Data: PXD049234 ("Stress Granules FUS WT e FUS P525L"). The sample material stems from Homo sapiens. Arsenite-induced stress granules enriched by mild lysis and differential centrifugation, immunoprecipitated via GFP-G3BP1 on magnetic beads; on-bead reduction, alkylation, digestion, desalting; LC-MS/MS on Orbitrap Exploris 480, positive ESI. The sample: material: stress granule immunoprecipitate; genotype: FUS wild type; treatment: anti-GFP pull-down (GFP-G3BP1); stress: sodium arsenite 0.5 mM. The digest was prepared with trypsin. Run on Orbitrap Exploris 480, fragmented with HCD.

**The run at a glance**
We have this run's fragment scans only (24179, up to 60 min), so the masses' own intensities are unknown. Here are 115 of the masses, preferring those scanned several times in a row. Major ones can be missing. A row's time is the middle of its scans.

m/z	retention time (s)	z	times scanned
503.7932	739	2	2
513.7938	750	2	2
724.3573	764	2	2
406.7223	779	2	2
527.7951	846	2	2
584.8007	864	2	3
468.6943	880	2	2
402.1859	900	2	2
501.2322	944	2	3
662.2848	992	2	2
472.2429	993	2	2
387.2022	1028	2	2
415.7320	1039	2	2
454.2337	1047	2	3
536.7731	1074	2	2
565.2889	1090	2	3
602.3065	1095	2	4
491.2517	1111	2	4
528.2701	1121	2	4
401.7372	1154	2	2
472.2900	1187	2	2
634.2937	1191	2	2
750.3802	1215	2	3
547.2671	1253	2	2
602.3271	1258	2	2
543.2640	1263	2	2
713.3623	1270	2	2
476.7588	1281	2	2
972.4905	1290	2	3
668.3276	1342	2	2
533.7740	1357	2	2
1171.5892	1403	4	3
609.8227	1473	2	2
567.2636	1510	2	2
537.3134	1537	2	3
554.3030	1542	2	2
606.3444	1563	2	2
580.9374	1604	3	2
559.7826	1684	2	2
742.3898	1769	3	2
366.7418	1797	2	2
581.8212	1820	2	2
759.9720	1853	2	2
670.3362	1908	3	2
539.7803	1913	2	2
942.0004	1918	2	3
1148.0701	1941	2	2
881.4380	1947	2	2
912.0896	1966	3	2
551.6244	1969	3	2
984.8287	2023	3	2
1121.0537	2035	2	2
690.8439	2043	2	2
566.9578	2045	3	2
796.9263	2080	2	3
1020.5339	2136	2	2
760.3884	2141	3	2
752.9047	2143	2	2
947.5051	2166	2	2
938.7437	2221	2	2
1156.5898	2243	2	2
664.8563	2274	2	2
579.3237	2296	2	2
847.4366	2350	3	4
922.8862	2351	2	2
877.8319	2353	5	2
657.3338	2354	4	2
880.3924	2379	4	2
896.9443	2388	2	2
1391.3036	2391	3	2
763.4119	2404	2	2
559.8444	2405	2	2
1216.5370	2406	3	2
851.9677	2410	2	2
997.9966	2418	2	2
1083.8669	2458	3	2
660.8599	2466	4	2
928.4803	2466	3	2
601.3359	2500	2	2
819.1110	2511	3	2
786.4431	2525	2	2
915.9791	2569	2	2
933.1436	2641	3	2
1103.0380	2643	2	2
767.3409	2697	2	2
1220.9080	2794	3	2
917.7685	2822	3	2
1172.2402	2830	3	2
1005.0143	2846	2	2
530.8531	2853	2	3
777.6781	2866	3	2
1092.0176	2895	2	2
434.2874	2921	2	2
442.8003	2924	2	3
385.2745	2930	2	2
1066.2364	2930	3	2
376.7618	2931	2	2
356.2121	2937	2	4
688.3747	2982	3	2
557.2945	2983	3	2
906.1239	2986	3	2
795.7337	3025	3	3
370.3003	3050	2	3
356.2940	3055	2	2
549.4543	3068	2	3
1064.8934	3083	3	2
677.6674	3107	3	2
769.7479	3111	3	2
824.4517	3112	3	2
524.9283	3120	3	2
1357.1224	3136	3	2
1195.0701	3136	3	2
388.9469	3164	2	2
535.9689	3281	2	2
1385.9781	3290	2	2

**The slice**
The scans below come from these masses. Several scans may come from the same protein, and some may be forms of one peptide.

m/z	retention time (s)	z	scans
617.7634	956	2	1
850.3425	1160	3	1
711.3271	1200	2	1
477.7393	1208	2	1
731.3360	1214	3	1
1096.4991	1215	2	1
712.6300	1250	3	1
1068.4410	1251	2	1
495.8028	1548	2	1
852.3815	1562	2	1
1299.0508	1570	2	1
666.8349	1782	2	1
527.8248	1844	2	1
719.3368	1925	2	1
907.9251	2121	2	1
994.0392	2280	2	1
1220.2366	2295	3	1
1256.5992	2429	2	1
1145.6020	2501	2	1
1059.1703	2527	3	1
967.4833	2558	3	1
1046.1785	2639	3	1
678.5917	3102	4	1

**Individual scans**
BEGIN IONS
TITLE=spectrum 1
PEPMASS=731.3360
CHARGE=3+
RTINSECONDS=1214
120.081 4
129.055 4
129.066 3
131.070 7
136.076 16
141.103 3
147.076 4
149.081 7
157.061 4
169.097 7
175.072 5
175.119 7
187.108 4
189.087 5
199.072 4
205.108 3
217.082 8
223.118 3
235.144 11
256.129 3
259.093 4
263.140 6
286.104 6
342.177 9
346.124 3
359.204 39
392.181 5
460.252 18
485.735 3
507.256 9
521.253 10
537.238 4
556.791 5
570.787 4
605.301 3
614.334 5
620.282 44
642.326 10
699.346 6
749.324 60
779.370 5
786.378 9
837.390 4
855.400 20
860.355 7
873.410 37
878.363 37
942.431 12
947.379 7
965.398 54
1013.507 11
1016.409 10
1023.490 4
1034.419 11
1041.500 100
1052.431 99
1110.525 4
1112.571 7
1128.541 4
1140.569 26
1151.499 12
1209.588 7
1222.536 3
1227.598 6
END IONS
Fragment matches:
b10+ 1041.500
y9+ 1052.431
y6+ 749.324
y8+ 965.398
y5+ 620.282
y3+ 359.204
y7+ 878.363
b8+ 873.410
b11+ 1140.569
b8-H2O+ 855.400
y4+ 460.252
imm(Y) 136.076
y10+ 1151.499
a2+ 235.144
y9-H2O+ 1034.419
a10+ 1013.507
b10++ 521.253
b5+ 642.326
y3-NH3+ 342.177
b7+ 786.378
int(SE) 217.082
a11+ 1112.571
int(PA) 169.097
y1+ 175.119
b12-H2O+ 1209.588
y7-H2O+ 860.355
b12+ 1227.598
b6+ 699.346
b2+ 263.140
a5+ 614.334
int(SS) 175.072
int(SE-CO) 189.087
b3+ 392.181
b10-H2O+ 1023.490
int(SS-CO) 147.076
b11++ 570.787
int(SS-H2O) 157.061
int(SE-H2O) 199.072
int(VS) 187.108
int(EE) 259.093
y11+ 1222.536
b9++ 485.735
int(PA-CO) 141.103
int(SPA) 256.129
int(SEE) 346.124
b12-H2O++ 605.301
Interpretation: VYELHGSSPAVSSEEC(cam)TPSR, probability 0.99
Source protein: Kinesin-like protein KIF14 (KIF14, Q15058)

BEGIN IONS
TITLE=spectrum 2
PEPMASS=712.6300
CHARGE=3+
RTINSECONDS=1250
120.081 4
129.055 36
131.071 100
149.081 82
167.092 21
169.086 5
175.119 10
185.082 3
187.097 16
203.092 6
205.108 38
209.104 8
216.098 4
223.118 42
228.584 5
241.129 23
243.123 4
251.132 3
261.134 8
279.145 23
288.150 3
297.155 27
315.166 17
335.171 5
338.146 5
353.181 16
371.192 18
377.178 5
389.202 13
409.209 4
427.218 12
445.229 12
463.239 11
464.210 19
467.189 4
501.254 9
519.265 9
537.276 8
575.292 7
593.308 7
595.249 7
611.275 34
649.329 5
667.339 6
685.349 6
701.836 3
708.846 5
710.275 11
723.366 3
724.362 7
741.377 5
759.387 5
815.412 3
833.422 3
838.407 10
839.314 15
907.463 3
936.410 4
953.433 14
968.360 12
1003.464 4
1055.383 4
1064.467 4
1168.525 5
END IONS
Fragment matches:
y5+ 611.275
y4+ 464.210
b7+ 839.314
y8+ 953.433
b8+ 968.360
b6+ 710.275
y1+ 175.119
y7+ 838.407
b2+ 209.104
y6+ 724.362
b5+ 595.249
y10+ 1168.525
y3+ 377.178
b3+ 338.146
b4+ 467.189
y8-NH3+ 936.410
y9-NH3+ 1064.467
imm(F) 120.081
b9+ 1055.383
Interpretation: AHEEQDEESQDNLFSSDR, probability 0.99
Source protein: Kinesin-like protein KIF14 (KIF14, Q15058)

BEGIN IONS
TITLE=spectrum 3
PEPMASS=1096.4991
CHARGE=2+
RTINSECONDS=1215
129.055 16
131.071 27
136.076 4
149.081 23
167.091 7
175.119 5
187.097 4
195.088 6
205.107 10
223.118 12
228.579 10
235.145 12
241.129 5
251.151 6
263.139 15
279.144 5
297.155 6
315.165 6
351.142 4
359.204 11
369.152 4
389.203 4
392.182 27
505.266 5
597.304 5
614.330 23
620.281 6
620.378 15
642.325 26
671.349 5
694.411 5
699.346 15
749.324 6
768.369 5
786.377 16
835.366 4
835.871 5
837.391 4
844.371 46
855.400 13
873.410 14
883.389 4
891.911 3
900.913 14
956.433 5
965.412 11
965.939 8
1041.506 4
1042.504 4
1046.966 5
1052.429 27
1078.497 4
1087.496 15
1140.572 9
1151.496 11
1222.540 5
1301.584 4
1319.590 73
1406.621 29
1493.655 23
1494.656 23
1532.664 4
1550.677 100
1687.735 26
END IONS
Same neutral mass as scan 1, at another charge and at about the same time. The peaks in common include scan 1's b11+, y1+, y3+, y5+, y6+, y9+, y10+ and y11+.
Fragment matches:
y15+ 1550.677
y12+ 1319.590
y16++ 844.371
y13+ 1406.621
y9+ 1052.429
b3+ 392.182
y16+ 1687.735
b5+ 642.325
y14+ 13C 1494.656
y14+ 1493.655
a5+ 614.330
b7+ 786.377
prec-H2O++ 1087.496
b6+ 699.346
b2+ 263.139
b8+ 873.410
y17++ 900.913
b8-H2O+ 855.400
a2+ 235.145
y3+ 359.204
y10+ 1151.496
b11+ 1140.572
int(HG-CO) 167.091
int(HG) 195.088
y5+ 620.281
int(LH) 251.151
y6+ 749.324
y1+ 175.119
y11+ 1222.540
b4+ 505.266
b7-H2O+ 768.369
a6+ 671.349
y16-H2O++ 13C 835.871
y18-H2O++ 956.433
y19++ 1046.966
b10+ 13C 1042.504
b10+ 1041.506
y16-H2O++ 835.366
imm(Y) 136.076
y15-H2O+ 1532.664
y12-H2O+ 1301.584
int(HGSS) 369.152
y17-H2O++ 891.911
Interpretation: VYELHGSSPAVSSEEC(cam)TPSR, probability 0.99
Source protein: Kinesin-like protein KIF14 (KIF14, Q15058)

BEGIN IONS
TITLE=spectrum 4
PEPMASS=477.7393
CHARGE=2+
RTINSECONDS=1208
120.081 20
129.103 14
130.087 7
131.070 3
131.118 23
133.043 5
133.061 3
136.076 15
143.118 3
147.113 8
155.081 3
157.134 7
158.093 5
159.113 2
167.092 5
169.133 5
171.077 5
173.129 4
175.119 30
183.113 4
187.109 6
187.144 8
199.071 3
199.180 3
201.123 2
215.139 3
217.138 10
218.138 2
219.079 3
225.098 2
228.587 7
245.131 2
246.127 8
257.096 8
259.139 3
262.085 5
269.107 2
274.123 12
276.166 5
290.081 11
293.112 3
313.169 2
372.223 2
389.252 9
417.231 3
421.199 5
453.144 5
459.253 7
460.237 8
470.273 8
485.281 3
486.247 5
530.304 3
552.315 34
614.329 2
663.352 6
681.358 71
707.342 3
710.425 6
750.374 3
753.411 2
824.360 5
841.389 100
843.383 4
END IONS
Fragment matches:
y6+ 841.389
y5+ 681.358
y4+ 552.315
y1+ 175.119
imm(Y) 136.076
b2+ 274.123
int(C(cam)E) 290.081
y3+ 389.252
int(LT-CO) 187.144
a2+ 246.127
y5-H2O+ 663.352
int(C(cam)EY) 453.144
imm(C(cam)) 133.043
y6++ 421.199
y1-NH3+ 158.093
y2+ 276.166
int(C(cam)E-CO) 262.085
y6-NH3+ 824.360
int(EY) 293.112
y2-NH3+ 259.139
int(LT) 215.139
y3-NH3+ 372.223
Interpretation: IC(cam)EYLTR, probability 0.99
Source protein: Inositol 1,4,5-trisphosphate-gated calcium channel ITPR2 (ITPR2, Q14571)

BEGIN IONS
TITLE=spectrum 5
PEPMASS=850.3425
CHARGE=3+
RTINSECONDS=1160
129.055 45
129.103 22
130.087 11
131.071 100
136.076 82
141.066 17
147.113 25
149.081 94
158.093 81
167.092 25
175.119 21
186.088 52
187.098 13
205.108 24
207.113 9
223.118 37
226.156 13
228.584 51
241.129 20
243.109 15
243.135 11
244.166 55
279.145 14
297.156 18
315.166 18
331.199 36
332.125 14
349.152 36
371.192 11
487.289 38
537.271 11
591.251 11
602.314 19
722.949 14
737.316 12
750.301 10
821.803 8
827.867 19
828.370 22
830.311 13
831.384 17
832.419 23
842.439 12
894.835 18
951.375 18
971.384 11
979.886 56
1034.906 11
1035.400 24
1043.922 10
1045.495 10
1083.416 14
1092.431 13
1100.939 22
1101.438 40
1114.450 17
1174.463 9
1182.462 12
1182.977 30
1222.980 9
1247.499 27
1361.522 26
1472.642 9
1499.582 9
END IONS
Fragment matches:
imm(Y) 136.076
a2+ 158.093
y19++ 979.886
y2+ 244.166
b2+ 186.088
y21++ 13C 1101.438
y5+ 487.289
y3+ 331.199
b3+ 349.152
y13+ 1247.499
y1+ 147.113
y20-NH3++ 1035.400
y1-H2O+ 129.103
y21++ 1100.939
y6+ 602.314
y18++ 951.375
y17++ 894.835
y9+ 831.384
int(NQ) 243.109
b3-NH3+ 332.125
y2-H2O+ 226.156
y21-NH3++ 1092.431
y16++ 830.311
y22++ 1182.462
int(LE) 243.135
y1-NH3+ 130.087
b5+ 591.251
y19-NH3++ 971.384
y20-H2O++ 1034.906
y15++ 750.301
y20++ 1043.922
y15+ 1499.582
y16-NH3++ 821.803
Interpretation: NAYNQGLEC(cam)DHGDDEGGDDGVSPK, probability 0.99
Source protein: Inositol 1,4,5-trisphosphate-gated calcium channel ITPR2 (ITPR2, Q14571)

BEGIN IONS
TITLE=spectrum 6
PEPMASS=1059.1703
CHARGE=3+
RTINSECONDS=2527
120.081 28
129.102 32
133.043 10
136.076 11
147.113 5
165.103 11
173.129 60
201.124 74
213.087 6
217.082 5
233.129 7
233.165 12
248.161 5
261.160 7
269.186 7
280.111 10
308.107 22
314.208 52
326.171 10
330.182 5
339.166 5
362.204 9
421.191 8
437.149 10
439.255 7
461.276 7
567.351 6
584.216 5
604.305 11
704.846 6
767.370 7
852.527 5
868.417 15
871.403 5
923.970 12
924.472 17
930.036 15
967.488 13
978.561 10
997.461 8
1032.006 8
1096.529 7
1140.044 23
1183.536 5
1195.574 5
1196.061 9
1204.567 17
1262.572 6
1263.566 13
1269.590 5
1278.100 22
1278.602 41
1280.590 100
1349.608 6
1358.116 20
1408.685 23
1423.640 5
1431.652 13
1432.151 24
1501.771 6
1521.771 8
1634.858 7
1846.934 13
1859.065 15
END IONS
Fragment matches:
y10+ 1280.590
b2+ 201.124
a2+ 173.129
b3+ 314.208
y21++ 13C 1278.602
y1-H2O+ 129.102
imm(F) 120.081
y23++ 13C 1432.151
y11+ 1408.685
y19++ 1140.044
int(FC(cam)) 308.107
y21++ 1278.100
y22++ 1358.116
y20++ 1204.567
y15++ 13C 924.472
y7+ 868.417
y10-NH3+ 1263.566
y16++ 967.488
y23++ 1431.652
y15+ 1846.934
y15++ 923.970
int(LF-CO) 233.165
imm(Y) 136.076
y5+ 604.305
int(FC(cam)-CO) 280.111
int(C(cam)FE) 437.149
imm(C(cam)) 133.043
int(PDL) 326.171
b20-H2O++ 1196.061
y3+ 362.204
y8+ 997.461
int(LFC(cam)) 421.191
y17++ 1032.006
y12+ 1521.771
y13+ 1634.858
y6+ 767.370
int(PDLL) 439.255
b4+ 461.276
y18++ 1096.529
int(LF) 261.160
int(PDLLK) 567.351
y11++ 704.846
int(PD) 213.087
y22-NH3++ 1349.608
y10-H2O+ 1262.572
y9+ 1183.536
y2+ 248.161
int(ES) 217.082
y1+ 147.113
y21-NH3++ 1269.590
int(FC(cam)FE) 584.216
Interpretation: SLLFC(cam)FESEESPDLLKPWETYNQNTK, probability 0.99
Source protein: Kinesin-like protein KIF14 (KIF14, Q15058)

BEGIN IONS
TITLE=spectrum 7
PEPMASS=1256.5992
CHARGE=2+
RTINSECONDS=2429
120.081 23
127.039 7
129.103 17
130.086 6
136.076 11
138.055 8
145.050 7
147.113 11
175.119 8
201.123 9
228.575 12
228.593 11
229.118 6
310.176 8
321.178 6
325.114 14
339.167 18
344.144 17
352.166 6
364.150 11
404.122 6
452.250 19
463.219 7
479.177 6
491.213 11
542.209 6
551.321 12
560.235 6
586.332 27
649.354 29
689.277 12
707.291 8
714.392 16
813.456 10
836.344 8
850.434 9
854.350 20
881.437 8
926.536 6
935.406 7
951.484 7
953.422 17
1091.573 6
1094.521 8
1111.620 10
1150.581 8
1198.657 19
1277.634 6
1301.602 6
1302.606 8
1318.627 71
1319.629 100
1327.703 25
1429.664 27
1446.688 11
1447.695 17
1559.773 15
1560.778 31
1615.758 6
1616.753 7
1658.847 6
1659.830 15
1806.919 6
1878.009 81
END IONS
Fragment matches:
y11+ 13C 1319.629
y11+ 1318.627
y5+ 649.354
y12-NH3+ 1429.664
imm(F) 120.081
b7+ 854.350
y12+ 13C 1447.695
b8+ 953.422
b3+ 344.144
y1-H2O+ 129.103
y13+ 1559.773
b6-H2O+ 689.277
int(FSE) 364.150
y1+ 147.113
y12+ 1446.688
b4+ 491.213
imm(Y) 136.076
y7+ 850.434
a2+ 201.123
b6+ 707.291
y11-NH3+ 13C 1302.606
b7-H2O+ 836.344
y2+ 310.176
a4+ 463.219
b8-H2O+ 935.406
b2+ 229.118
y14+ 1658.847
int(DFSE) 479.177
b5-H2O+ 560.235
y11-NH3+ 1301.602
y1-NH3+ 130.086
Interpretation: DLDFSEFVIQPQNESNPELYK, probability 0.99
Source protein: Ubiquitin carboxyl-terminal hydrolase 11 (USP11, P51784)

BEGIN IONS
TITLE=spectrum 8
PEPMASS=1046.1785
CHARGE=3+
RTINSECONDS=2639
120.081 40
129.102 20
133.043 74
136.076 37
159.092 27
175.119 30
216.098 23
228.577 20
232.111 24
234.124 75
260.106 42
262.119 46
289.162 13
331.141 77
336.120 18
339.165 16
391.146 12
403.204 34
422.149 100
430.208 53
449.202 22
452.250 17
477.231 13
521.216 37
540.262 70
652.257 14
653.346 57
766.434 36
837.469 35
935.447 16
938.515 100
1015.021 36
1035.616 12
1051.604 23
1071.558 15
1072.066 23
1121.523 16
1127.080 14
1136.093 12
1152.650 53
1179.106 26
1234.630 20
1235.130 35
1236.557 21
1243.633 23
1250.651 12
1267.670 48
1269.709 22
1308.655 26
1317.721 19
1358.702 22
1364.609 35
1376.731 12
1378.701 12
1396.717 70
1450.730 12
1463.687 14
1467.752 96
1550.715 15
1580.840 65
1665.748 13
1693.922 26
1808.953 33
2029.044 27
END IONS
Fragment matches:
b3+ 422.149
y8+ 938.515
y13+ 1467.752
a2+ 234.124
imm(C(cam)) 133.043
y4+ 540.262
y12+ 1396.717
y14+ 1580.840
y5+ 653.346
y10+ 1152.650
y11+ 1267.670
b2+ 262.119
int(C(cam)V) 260.106
imm(F) 120.081
b4+ 521.216
imm(Y) 136.076
y18++ 1015.021
y6+ 766.434
y22-NH3++ 13C 1235.130
y7+ 837.469
y3+ 403.204
y16+ 1808.953
y1+ 175.119
y18+ 2029.044
y21++ 1179.106
y15+ 1693.922
y23++ 1308.655
int(C(cam)V-CO) 232.111
y9+ 1051.604
y19++ 13C 1072.066
int(QS) 216.098
int(IGYD) 449.202
y22-NH3++ 1234.630
int(GYD) 336.120
y19++ 1071.558
b5+ 652.257
y20-NH3++ 1127.080
y2+ 289.162
y11-NH3+ 1250.651
y13-NH3+ 1450.730
y12-H2O+ 1378.701
int(C(cam)VM) 391.146
Interpretation: NFC(cam)VMQSQIGYDILAEDTITALLHNNR, probability 0.99
Source protein: Inositol 1,4,5-trisphosphate-gated calcium channel ITPR2 (ITPR2, Q14571)

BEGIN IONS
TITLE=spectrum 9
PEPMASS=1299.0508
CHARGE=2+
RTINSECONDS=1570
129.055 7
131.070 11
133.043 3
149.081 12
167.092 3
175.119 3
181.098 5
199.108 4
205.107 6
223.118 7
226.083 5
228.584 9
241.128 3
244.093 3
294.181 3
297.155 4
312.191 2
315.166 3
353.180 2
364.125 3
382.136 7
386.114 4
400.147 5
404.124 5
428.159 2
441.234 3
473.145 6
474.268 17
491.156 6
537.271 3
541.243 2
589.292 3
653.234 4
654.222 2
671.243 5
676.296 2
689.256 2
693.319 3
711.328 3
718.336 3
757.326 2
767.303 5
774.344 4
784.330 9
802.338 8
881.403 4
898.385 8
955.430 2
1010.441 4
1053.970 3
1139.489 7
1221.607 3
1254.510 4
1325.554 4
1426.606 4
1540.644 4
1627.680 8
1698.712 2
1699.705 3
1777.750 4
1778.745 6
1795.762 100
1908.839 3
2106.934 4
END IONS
Fragment matches:
y16+ 1795.762
y4+ 474.268
b7-H2O+ 784.330
y14+ 1627.680
b7+ 802.338
y16++ 898.385
y9+ 1139.489
y16-NH3+ 1778.745
b4+ 491.156
b4-H2O+ 473.145
b3+ 404.124
b6-H2O+ 671.243
int(PT-H2O) 181.098
b2-H2O+ 226.083
y16-H2O+ 1777.750
y7+ 881.403
a7+ 774.344
int(PT) 199.108
y12+ 1426.606
y13+ 1540.644
y8+ 1010.441
y11+ 1325.554
b3-H2O+ 386.114
y10+ 1254.510
y19+ 2106.934
y1+ 175.119
y17+ 1908.839
y15+ 13C 1699.705
int(PTI-H2O) 294.181
y5+ 589.292
b2+ 244.093
y6+ 718.336
imm(C(cam)) 133.043
y19++ 1053.970
b6+ 689.256
y15+ 1698.712
int(PTI) 312.191
Interpretation: ENC(cam)SPTIPASNTADEEYEDGIER, probability 0.99
Source protein: Inositol 1,4,5-trisphosphate-gated calcium channel ITPR2 (ITPR2, Q14571)

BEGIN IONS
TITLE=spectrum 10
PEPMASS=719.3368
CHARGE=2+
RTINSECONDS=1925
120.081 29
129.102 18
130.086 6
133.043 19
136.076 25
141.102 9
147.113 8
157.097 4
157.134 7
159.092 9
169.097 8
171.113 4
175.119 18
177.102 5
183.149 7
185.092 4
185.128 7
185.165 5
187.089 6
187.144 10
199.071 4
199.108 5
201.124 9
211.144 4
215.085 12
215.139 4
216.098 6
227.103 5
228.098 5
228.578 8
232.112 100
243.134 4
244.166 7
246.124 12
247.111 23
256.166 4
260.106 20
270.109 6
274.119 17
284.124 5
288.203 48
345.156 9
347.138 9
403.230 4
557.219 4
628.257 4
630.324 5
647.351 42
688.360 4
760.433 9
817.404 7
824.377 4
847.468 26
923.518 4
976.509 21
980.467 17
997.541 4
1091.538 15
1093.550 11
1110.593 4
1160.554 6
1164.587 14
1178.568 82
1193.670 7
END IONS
Fragment matches:
a2+ 232.112
y10+ 1178.568
y2+ 288.203
y5+ 647.351
imm(F) 120.081
y7+ 847.468
y8+ 976.509
b2+ 260.106
a1+ 133.043
y1+ 175.119
y9+ 1091.538
b3+ 347.138
y6+ 760.433
int(SL) 201.124
int(LP-CO) 183.149
y10-H2O+ 1160.554
y5-NH3+ 630.324
int(LP) 211.144
y3+ 403.230
Interpretation: C(cam)VSDESLPFDLR, probability 0.99
Source protein: Inositol 1,4,5-trisphosphate-gated calcium channel ITPR2 (ITPR2, Q14571)

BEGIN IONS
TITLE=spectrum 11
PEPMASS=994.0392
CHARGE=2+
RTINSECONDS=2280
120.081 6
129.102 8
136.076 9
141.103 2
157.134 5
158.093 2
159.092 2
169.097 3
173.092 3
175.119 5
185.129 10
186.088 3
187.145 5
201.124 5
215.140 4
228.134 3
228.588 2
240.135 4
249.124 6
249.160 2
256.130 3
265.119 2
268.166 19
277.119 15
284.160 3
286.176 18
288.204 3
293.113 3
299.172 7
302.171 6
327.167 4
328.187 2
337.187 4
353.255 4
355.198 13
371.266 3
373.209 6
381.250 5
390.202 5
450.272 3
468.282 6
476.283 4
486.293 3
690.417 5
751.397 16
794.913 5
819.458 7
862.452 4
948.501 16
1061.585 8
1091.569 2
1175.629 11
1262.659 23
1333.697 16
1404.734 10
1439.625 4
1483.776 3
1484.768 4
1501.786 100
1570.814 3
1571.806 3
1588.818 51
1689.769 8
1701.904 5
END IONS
Fragment matches:
y14+ 1501.786
y15+ 1588.818
y11+ 1262.659
b3-H2O+ 268.166
b3+ 286.176
y14++ 751.397
y8+ 948.501
y12+ 1333.697
y10+ 1175.629
y13+ 1404.734
b2+ 185.129
y9+ 1061.585
y7+ 819.458
int(TIS) 302.171
int(ATIS) 373.209
b5-H2O+ 468.282
int(TI-CO) 187.145
b4-H2O+ 381.250
y15++ 794.913
a2+ 157.134
int(IS) 201.124
y6+ 690.417
y16+ 1701.904
y1+ 175.119
y4+ 476.283
y14-NH3+ 1484.768
int(SPAA) 327.167
int(PAA) 240.135
int(TI) 215.140
int(PA) 169.097
y15-NH3+ 1571.806
b5+ 486.293
int(AT) 173.092
int(SPA) 256.130
y14-H2O+ 1483.776
int(TIS-H2O) 284.160
y2+ 288.204
y15-H2O+ 1570.814
int(NI) 228.134
y1-NH3+ 158.093
int(PA-CO) 141.103
Interpretation: IATISPAASNIEETLSTLR, probability 0.99
Source protein: Kinesin-like protein KIF14 (KIF14, Q15058)

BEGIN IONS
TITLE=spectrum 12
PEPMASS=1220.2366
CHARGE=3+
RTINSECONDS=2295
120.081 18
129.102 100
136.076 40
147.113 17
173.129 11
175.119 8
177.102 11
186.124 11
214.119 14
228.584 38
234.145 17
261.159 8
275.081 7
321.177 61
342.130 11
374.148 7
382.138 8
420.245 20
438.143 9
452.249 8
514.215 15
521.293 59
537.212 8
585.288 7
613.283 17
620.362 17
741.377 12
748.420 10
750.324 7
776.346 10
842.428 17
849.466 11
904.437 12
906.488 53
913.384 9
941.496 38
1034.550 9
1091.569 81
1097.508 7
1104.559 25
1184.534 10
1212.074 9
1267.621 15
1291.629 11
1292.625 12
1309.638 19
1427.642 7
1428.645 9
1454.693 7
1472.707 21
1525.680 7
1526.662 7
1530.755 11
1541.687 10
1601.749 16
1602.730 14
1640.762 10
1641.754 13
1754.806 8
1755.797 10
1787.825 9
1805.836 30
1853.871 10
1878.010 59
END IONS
Fragment matches: none
Interpretation: unidentified

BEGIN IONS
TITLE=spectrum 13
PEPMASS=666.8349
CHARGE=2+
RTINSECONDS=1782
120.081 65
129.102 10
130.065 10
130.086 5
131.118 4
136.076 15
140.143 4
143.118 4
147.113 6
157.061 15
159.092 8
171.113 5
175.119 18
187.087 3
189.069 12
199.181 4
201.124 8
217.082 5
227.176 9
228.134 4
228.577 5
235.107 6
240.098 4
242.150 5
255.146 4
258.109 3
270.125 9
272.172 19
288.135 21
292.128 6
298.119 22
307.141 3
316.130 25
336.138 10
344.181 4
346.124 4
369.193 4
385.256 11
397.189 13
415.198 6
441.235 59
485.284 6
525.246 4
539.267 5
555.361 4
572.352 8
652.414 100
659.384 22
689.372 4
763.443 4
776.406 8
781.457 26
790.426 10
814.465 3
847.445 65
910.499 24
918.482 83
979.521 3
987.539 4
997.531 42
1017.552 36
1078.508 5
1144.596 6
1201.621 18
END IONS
Fragment matches:
y6+ 652.414
imm(F) 120.081
y9+ 997.531
y7+ 781.457
y8+ 910.499
y2+ 272.172
y11+ 1201.621
y1+ 175.119
b2+ 189.069
y3+ 385.256
b3+ 336.138
y10+ 1144.596
int(GFS) 292.128
y7-H2O+ 763.443
y2-NH3+ 255.146
int(SEE) 346.124
y5+ 555.361
y9-H2O+ 979.521
Interpretation: MGFSEEPGIIPR, probability 0.99
Source protein: Kinesin-like protein KIF14 (KIF14, Q15058)

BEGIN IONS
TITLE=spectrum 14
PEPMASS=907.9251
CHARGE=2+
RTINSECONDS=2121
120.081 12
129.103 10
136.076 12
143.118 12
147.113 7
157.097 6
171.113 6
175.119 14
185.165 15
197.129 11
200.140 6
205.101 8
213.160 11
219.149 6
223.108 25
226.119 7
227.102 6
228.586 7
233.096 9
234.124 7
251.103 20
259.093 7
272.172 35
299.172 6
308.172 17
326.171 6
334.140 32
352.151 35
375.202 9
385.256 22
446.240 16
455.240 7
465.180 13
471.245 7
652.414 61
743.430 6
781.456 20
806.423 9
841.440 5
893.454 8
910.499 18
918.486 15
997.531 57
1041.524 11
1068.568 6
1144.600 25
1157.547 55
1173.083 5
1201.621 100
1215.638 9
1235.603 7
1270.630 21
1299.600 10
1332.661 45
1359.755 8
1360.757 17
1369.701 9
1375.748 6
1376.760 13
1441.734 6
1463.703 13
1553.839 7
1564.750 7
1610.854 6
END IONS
Compared with scan 13, the neutral mass is about 482.18 Da heavier. Recurring here: that scan's y2+, y3+, y6+, y7+, y8+, y9+, y10+ and y11+.
Fragment matches:
y11+ 1201.621
y6+ 652.414
y9+ 997.531
y12+ 1332.661
b3+ 352.151
y2+ 272.172
b3-H2O+ 334.140
a2+ 223.108
y10+ 1144.600
y3+ 385.256
b2+ 251.103
y7+ 781.456
y8+ 910.499
y1+ 175.119
b4-H2O+ 465.180
y13+ 1463.703
int(GI-CO) 143.118
imm(F) 120.081
imm(Y) 136.076
int(TM) 233.096
int(TM-CO) 205.101
y14+ 1564.750
int(EE) 259.093
int(GI) 171.113
int(EP) 227.102
Interpretation: SYTMMGFSEEPGIIPR, probability 0.99
Source protein: Kinesin-like protein KIF14 (KIF14, Q15058)

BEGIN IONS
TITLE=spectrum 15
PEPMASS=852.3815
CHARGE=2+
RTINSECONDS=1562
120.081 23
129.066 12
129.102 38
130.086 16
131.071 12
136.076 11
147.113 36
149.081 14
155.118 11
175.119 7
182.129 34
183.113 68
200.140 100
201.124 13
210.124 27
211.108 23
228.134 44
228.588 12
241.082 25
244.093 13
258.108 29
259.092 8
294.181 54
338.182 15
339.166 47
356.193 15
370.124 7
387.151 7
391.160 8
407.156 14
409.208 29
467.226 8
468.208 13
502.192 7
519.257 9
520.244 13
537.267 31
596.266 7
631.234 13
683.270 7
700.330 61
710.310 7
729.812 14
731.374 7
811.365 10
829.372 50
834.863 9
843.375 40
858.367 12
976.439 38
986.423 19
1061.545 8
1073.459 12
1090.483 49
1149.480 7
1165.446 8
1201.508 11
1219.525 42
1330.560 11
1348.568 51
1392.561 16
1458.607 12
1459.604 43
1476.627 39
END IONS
Fragment matches:
a2+ 200.140
y5+ 700.330
y2+ 294.181
y10+ 1348.568
y6+ 829.372
y8+ 1090.483
b3-NH3+ 339.166
b2+ 228.134
y11-NH3+ 1459.604
y9+ 1219.525
prec-H2O++ 843.375
y11+ 1476.627
y1-H2O+ 129.102
y7+ 976.439
y1+ 147.113
y4+ 537.267
y3+ 409.208
int(QE) 258.108
b2-H2O+ 210.124
int(EE-H2O) 241.082
imm(F) 120.081
b2-NH3+ 211.108
b8-H2O+ 986.423
b11-H2O+ 1392.561
y1-NH3+ 130.086
b3+ 356.193
b3-H2O+ 338.182
y11-H2O++ 729.812
int(YQD) 407.156
int(EN) 244.093
y4-NH3+ 520.244
b4-NH3+ 468.208
b7-NH3+ 858.367
y11-H2O+ 1458.607
y8-NH3+ 1073.459
y10-H2O+ 1330.560
imm(Y) 136.076
y9-H2O+ 1201.508
y6-H2O+ 811.365
y4-H2O+ 519.257
int(EE) 259.092
b4-H2O+ 467.226
int(ENF) 391.160
b6-H2O+ 710.310
b5-H2O+ 596.266
int(QEE) 387.151
b9-H2O+ 1149.480
Interpretation: QVQEENFEYQDFK, probability 0.99
Source protein: Kinesin-like protein KIF14 (KIF14, Q15058)

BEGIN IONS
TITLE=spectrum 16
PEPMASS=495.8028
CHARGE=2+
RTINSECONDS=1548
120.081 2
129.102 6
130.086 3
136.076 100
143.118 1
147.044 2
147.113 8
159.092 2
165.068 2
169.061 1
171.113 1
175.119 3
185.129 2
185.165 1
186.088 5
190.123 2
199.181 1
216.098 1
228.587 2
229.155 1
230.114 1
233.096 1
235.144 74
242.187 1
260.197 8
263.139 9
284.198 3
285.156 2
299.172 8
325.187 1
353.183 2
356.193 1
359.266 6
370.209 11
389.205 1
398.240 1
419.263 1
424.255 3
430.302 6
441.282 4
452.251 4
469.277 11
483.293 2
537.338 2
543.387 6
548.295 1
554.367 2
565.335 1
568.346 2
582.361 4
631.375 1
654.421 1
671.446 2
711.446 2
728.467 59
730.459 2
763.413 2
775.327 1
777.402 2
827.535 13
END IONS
Fragment matches:
imm(Y) 136.076
a2+ 235.144
y7+ 728.467
y8+ 827.535
int(GQLA) 370.209
b2+ 263.139
int(GQL) 299.172
y2+ 260.197
y1+ 147.113
y1-H2O+ 129.102
y4+ 430.302
y3+ 359.266
y5+ 543.387
int(GQ) 186.088
int(LAV) 284.198
y1-NH3+ 130.086
int(VGQ) 285.156
int(LA) 185.129
y6+ 671.446
y7-NH3+ 711.446
int(VGQL) 398.240
int(AV) 171.113
y2-H2O+ 242.187
y6-NH3+ 654.421
int(AV-CO) 143.118
Interpretation: YVGQLAVLK, probability 0.99
Source protein: Kinesin-like protein KIF14 (KIF14, Q15058)

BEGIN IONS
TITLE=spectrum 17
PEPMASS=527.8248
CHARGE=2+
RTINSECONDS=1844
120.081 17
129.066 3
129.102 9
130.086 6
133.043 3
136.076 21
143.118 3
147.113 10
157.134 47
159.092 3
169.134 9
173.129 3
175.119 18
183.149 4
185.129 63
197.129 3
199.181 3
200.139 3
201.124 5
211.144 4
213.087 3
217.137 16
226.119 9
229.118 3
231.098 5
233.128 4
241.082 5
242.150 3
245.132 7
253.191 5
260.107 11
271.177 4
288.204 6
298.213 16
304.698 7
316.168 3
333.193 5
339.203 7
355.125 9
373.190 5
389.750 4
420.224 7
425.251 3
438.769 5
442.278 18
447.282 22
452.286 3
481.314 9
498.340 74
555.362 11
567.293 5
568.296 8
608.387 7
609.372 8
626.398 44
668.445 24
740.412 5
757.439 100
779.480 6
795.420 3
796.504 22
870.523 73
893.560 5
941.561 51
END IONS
Fragment matches:
y6+ 757.439
y4+ 498.340
y7+ 870.523
b2+ 185.129
y8+ 941.561
a2+ 157.134
y5+ 626.398
y1+ 175.119
b3+ 298.213
int(IM-CO) 217.137
int(MQ) 260.107
int(QP) 226.119
y4-NH3+ 481.314
y5-NH3+ 609.372
int(QPI) 339.203
int(IM) 245.132
y2+ 288.204
int(IMQ) 373.190
y6-NH3+ 740.412
y2-NH3+ 271.177
int(PI) 211.144
int(PI-CO) 183.149
int(QPIL) 452.286
int(AIM) 316.168
Interpretation: IAIMQPILR, probability 0.99
Source protein: Inositol 1,4,5-trisphosphate-gated calcium channel ITPR2 (ITPR2, Q14571)

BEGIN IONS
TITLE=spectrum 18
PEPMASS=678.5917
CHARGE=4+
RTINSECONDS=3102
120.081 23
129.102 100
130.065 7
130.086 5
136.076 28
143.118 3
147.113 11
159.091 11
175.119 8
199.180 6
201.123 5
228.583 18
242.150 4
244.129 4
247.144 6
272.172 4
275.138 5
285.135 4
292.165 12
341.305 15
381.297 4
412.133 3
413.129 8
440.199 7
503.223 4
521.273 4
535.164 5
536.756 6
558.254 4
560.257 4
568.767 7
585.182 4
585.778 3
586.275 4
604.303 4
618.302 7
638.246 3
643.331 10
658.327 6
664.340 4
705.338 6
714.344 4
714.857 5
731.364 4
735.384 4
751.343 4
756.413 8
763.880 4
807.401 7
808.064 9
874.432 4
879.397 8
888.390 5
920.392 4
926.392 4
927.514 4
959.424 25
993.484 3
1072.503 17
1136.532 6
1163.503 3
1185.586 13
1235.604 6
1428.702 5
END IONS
Fragment matches:
y1-H2O+ 129.102
imm(Y) 136.076
y8+ 959.424
y9+ 1072.503
y10+ 1185.586
b2+ 292.165
y1+ 147.113
y22+++ 807.401
b13-H2O++ 705.338
y5+ 658.327
y9++ 536.756
y7+ 888.390
y1-NH3+ 130.086
y13+ 1428.702
b2-NH3+ 275.138
y13++ 714.857
int(SGV) 244.129
y4+ 521.273
b13++ 714.344
b14++ 763.880
b10++ 13C 586.275
b10++ 585.778
int(PNSSHD) 638.246
Interpretation: YKPNSSHDIQLSGVLIADDHC(cam)TIK, probability 0.90
Source protein: Kinesin-like protein KIF14 (KIF14, Q15058)

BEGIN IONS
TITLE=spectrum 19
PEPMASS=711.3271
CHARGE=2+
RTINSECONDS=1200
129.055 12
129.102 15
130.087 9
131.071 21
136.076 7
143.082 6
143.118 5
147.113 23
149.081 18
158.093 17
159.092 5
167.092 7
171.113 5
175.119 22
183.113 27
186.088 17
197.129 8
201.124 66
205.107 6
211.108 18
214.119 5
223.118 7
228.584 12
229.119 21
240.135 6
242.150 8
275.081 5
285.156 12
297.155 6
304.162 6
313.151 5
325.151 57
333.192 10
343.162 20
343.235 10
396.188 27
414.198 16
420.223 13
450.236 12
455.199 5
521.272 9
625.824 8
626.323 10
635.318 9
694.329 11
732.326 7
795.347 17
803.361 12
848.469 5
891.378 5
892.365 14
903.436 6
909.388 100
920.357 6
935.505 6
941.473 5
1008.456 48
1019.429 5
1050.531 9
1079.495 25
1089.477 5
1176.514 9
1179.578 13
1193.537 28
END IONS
Fragment matches:
y7+ 909.388
a2+ 201.124
b3-H2O+ 325.151
y8+ 1008.456
y10+ 1193.537
b4-H2O+ 396.188
y9+ 1079.495
y1+ 147.113
b2+ 229.119
b3+ 343.162
b2-H2O+ 211.108
int(NA-CO) 158.093
int(NA) 186.088
y6+ 795.347
b4+ 414.198
y1-H2O+ 129.102
y7-NH3+ 892.365
y3+ 420.223
int(VNA) 285.156
y2+ 333.192
y4+ 521.272
y1-NH3+ 130.087
y5+ 635.318
y10-NH3+ 1176.514
y7-H2O+ 891.378
int(NC(cam)) 275.081
int(AV-CO) 143.118
y7++ 455.199
int(AV) 171.113
imm(W) 159.092
int(VN) 214.119
Interpretation: EVNAVNC(cam)NTSWK, probability 0.99
Source protein: Inositol 1,4,5-trisphosphate-gated calcium channel ITPR2 (ITPR2, Q14571)

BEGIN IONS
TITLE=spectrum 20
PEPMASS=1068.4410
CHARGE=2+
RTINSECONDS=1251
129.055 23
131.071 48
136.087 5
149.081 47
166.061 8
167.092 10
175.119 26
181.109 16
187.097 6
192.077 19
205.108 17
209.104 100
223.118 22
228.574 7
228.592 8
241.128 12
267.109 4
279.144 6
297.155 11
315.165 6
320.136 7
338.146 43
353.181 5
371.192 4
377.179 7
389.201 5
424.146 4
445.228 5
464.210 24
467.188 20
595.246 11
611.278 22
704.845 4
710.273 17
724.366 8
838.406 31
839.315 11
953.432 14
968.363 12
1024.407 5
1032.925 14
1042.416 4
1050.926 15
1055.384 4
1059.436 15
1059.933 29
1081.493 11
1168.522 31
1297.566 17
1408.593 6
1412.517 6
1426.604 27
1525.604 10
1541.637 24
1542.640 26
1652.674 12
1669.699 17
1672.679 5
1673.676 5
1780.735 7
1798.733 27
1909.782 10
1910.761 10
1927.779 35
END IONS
Same neutral mass as scan 2, at another charge and at about the same time. The peaks in common include scan 2's y1+, y3+, y4+, y5+, y6+, y7+, y8+ and y10+.
Fragment matches:
b2+ 209.104
b3+ 338.146
y16+ 1927.779
y10+ 1168.522
y7+ 838.406
prec-NH3++ 1059.933
y15+ 1798.733
y12+ 1426.604
y1+ 175.119
y13+ 13C 1542.640
y4+ 464.210
y13+ 1541.637
y5+ 611.278
b4+ 467.188
y14+ 1669.699
y11+ 1297.566
b6+ 710.273
a2+ 181.109
prec-H2O++ 1059.436
y8+ 953.432
y17++ 1032.925
b8+ 968.363
y14-NH3+ 1652.674
y9+ 1081.493
b7+ 839.315
b5+ 595.246
b13+ 1525.604
y16-H2O+ 1909.782
y16-NH3+ 1910.761
y6+ 724.366
y15-H2O+ 1780.735
b3-H2O+ 320.136
y3+ 377.179
y12-H2O+ 1408.593
b12+ 1412.517
b14+ 13C 1673.676
b14+ 1672.679
y17-NH3++ 1024.407
b9+ 1055.384
int(HE) 267.109
Interpretation: AHEEQDEESQDNLFSSDR, probability 0.99
Source protein: Kinesin-like protein KIF14 (KIF14, Q15058)

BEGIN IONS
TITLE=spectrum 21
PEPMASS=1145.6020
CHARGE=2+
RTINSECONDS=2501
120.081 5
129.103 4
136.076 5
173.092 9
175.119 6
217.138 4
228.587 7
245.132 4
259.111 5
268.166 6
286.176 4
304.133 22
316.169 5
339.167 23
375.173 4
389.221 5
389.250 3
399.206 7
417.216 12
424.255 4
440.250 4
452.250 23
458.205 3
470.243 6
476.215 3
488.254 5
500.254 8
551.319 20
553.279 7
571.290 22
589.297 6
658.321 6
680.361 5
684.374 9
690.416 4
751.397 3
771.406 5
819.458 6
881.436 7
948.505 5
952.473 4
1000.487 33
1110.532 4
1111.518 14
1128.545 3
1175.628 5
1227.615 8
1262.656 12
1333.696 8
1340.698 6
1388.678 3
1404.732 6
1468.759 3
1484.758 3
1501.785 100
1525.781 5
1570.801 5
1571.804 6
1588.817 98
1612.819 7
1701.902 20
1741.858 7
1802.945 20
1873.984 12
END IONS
Compared with scan 11, the neutral mass is about 303.13 Da heavier. The peaks in common include scan 11's y10+, y11+, y12+, y13+, y14+, y14++, y15+ and y16+. Shifted by that mass: scan 11's b2+ to 488.254 (b5+ here), b3+ to 589.297 (b6+ here).
Fragment matches:
y14+ 1501.785
y15+ 1588.817
b6-H2O+ 571.290
b3+ 304.133
y17+ 1802.945
y16+ 1701.902
b4+ 417.216
y18+ 1873.984
y11+ 1262.656
b2+ 173.092
b7-H2O+ 684.374
y12+ 1333.696
b4-H2O+ 399.206
int(IAT-H2O) 268.166
y13+ 1404.732
y15-NH3+ 1571.804
y1+ 175.119
b6+ 589.297
b5-H2O+ 470.243
y7+ 819.458
y10+ 1175.628
y8+ 948.505
int(AMI) 316.169
b5+ 488.254
a4+ 389.221
y15-H2O+ 1570.801
b8-H2O+ 771.406
y6+ 690.416
int(MI-CO) 217.138
int(MI) 245.132
int(IAT) 286.176
y14++ 751.397
y14-NH3+ 1484.758
y3+ 389.250
Interpretation: TAMIATISPAASNIEETLSTLR, probability 0.99
Source protein: Kinesin-like protein KIF14 (KIF14, Q15058)

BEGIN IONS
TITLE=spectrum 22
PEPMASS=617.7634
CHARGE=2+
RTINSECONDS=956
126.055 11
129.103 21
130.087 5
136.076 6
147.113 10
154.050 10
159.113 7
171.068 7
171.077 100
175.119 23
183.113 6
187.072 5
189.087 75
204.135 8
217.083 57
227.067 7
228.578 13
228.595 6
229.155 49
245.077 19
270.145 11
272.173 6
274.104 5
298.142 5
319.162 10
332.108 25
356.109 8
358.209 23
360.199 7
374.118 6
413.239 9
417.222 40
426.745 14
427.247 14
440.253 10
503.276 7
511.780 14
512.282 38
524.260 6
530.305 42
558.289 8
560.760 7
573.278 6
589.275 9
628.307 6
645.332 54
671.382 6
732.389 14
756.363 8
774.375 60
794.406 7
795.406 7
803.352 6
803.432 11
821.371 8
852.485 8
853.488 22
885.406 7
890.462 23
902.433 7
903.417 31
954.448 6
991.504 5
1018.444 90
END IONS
Fragment matches:
y9+ 1018.444
a2+ 189.087
y7+ 774.375
b2+ 217.083
y6+ 645.332
y5+ 530.305
y4+ 417.222
y8+ 903.417
b3+ 332.108
y1+ 175.119
int(ED) 245.077
int(EDE-H2O) 356.109
y7-H2O+ 756.363
int(ED-H2O) 227.067
y8-H2O+ 885.406
y3+ 360.199
y6-NH3+ 628.307
int(EDE) 374.118
Interpretation: SEDEEDLGNAR, probability 0.99
Source protein: Tudor domain-containing protein 3 (TDRD3, Q9H7E2)

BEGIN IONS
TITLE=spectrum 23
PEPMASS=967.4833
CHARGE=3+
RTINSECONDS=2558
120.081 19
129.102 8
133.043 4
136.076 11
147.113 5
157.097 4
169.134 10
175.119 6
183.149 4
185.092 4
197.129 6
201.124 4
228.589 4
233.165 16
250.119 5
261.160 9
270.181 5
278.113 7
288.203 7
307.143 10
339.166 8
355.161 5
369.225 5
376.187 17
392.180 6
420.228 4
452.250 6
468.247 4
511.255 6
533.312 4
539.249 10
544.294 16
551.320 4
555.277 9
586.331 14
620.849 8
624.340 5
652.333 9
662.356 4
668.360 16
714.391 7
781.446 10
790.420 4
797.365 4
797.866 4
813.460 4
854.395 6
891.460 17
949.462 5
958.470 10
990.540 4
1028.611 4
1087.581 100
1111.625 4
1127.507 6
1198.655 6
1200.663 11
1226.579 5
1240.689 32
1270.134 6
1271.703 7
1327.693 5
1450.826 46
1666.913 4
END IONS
Fragment matches:
y9+ 1087.581
imm(F) 120.081
b3+ 376.187
y7+ 891.460
a2+ 233.165
int(PVTQEL) 668.360
y9++ 544.294
y10+ 1200.663
imm(Y) 136.076
int(PV-CO) 169.134
b4+ 539.249
y2+ 307.143
b2+ 261.160
b5+ 652.333
int(PVTQE) 555.277
y1-H2O+ 129.102
y11+ 1271.703
b7+ 854.395
a4+ 511.255
int(PV) 197.129
int(LDY) 392.180
b9+ 1127.507
a5+ 624.340
b10+ 1226.579
y1+ 147.113
b8-H2O+ 949.462
y4+ 533.312
y3+ 420.228
imm(C(cam)) 133.043
int(LS) 201.124
y5+ 662.356
y6+ 790.420
Interpretation: FLDYLSDLC(cam)VSNTTAIPVTQELIC(cam)K, probability 0.99
Source protein: Inositol 1,4,5-trisphosphate-gated calcium channel ITPR2 (ITPR2, Q14571)

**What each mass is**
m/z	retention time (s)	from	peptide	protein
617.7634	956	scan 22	SEDEEDLGNAR	TDRD3
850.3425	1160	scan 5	NAYNQGLEC(cam)DHGDDEGGDDGVSPK	ITPR2
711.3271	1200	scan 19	EVNAVNC(cam)NTSWK	ITPR2
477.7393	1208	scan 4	IC(cam)EYLTR	ITPR2
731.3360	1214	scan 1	VYELHGSSPAVSSEEC(cam)TPSR	KIF14
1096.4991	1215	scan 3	VYELHGSSPAVSSEEC(cam)TPSR	KIF14
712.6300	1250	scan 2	AHEEQDEESQDNLFSSDR	KIF14
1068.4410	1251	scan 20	AHEEQDEESQDNLFSSDR	KIF14
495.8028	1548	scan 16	YVGQLAVLK	KIF14
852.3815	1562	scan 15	QVQEENFEYQDFK	KIF14
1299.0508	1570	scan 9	ENC(cam)SPTIPASNTADEEYEDGIER	ITPR2
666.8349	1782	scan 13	MGFSEEPGIIPR	KIF14
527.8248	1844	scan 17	IAIMQPILR	ITPR2
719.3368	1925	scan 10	C(cam)VSDESLPFDLR	ITPR2
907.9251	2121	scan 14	SYTMMGFSEEPGIIPR	KIF14
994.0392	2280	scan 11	IATISPAASNIEETLSTLR	KIF14
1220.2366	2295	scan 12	unlabelled	-
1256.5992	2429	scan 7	DLDFSEFVIQPQNESNPELYK	USP11
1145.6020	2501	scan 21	TAMIATISPAASNIEETLSTLR	KIF14
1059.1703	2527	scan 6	SLLFC(cam)FESEESPDLLKPWETYNQNTK	KIF14
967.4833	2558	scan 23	FLDYLSDLC(cam)VSNTTAIPVTQELIC(cam)K	ITPR2
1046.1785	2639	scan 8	NFC(cam)VMQSQIGYDILAEDTITALLHNNR	ITPR2
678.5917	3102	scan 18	YKPNSSHDIQLSGVLIADDHC(cam)TIK	KIF14

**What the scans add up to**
- Scans 1, 2, 3, 6, 11, 13, 14, 15, 16, 18, 20 and 21: 10 peptides of Kinesin-like protein KIF14 (KIF14, Q15058). These scans cover residues 454-469, 672-693, 830-853, 1284-1301, 1384-1392, 1482-1494, 1577-1602 and 1625-1644 of its 1648 residues.
- Scans 4, 5, 8, 9, 10, 17, 19 and 23: 8 peptides of Inositol 1,4,5-trisphosphate-gated calcium channel ITPR2 (ITPR2, Q14571). These scans cover residues 208-219, 577-603, 630-654, 764-775, 1915-1923, 2079-2102, 2168-2174 and 2455-2477 of its 2701 residues.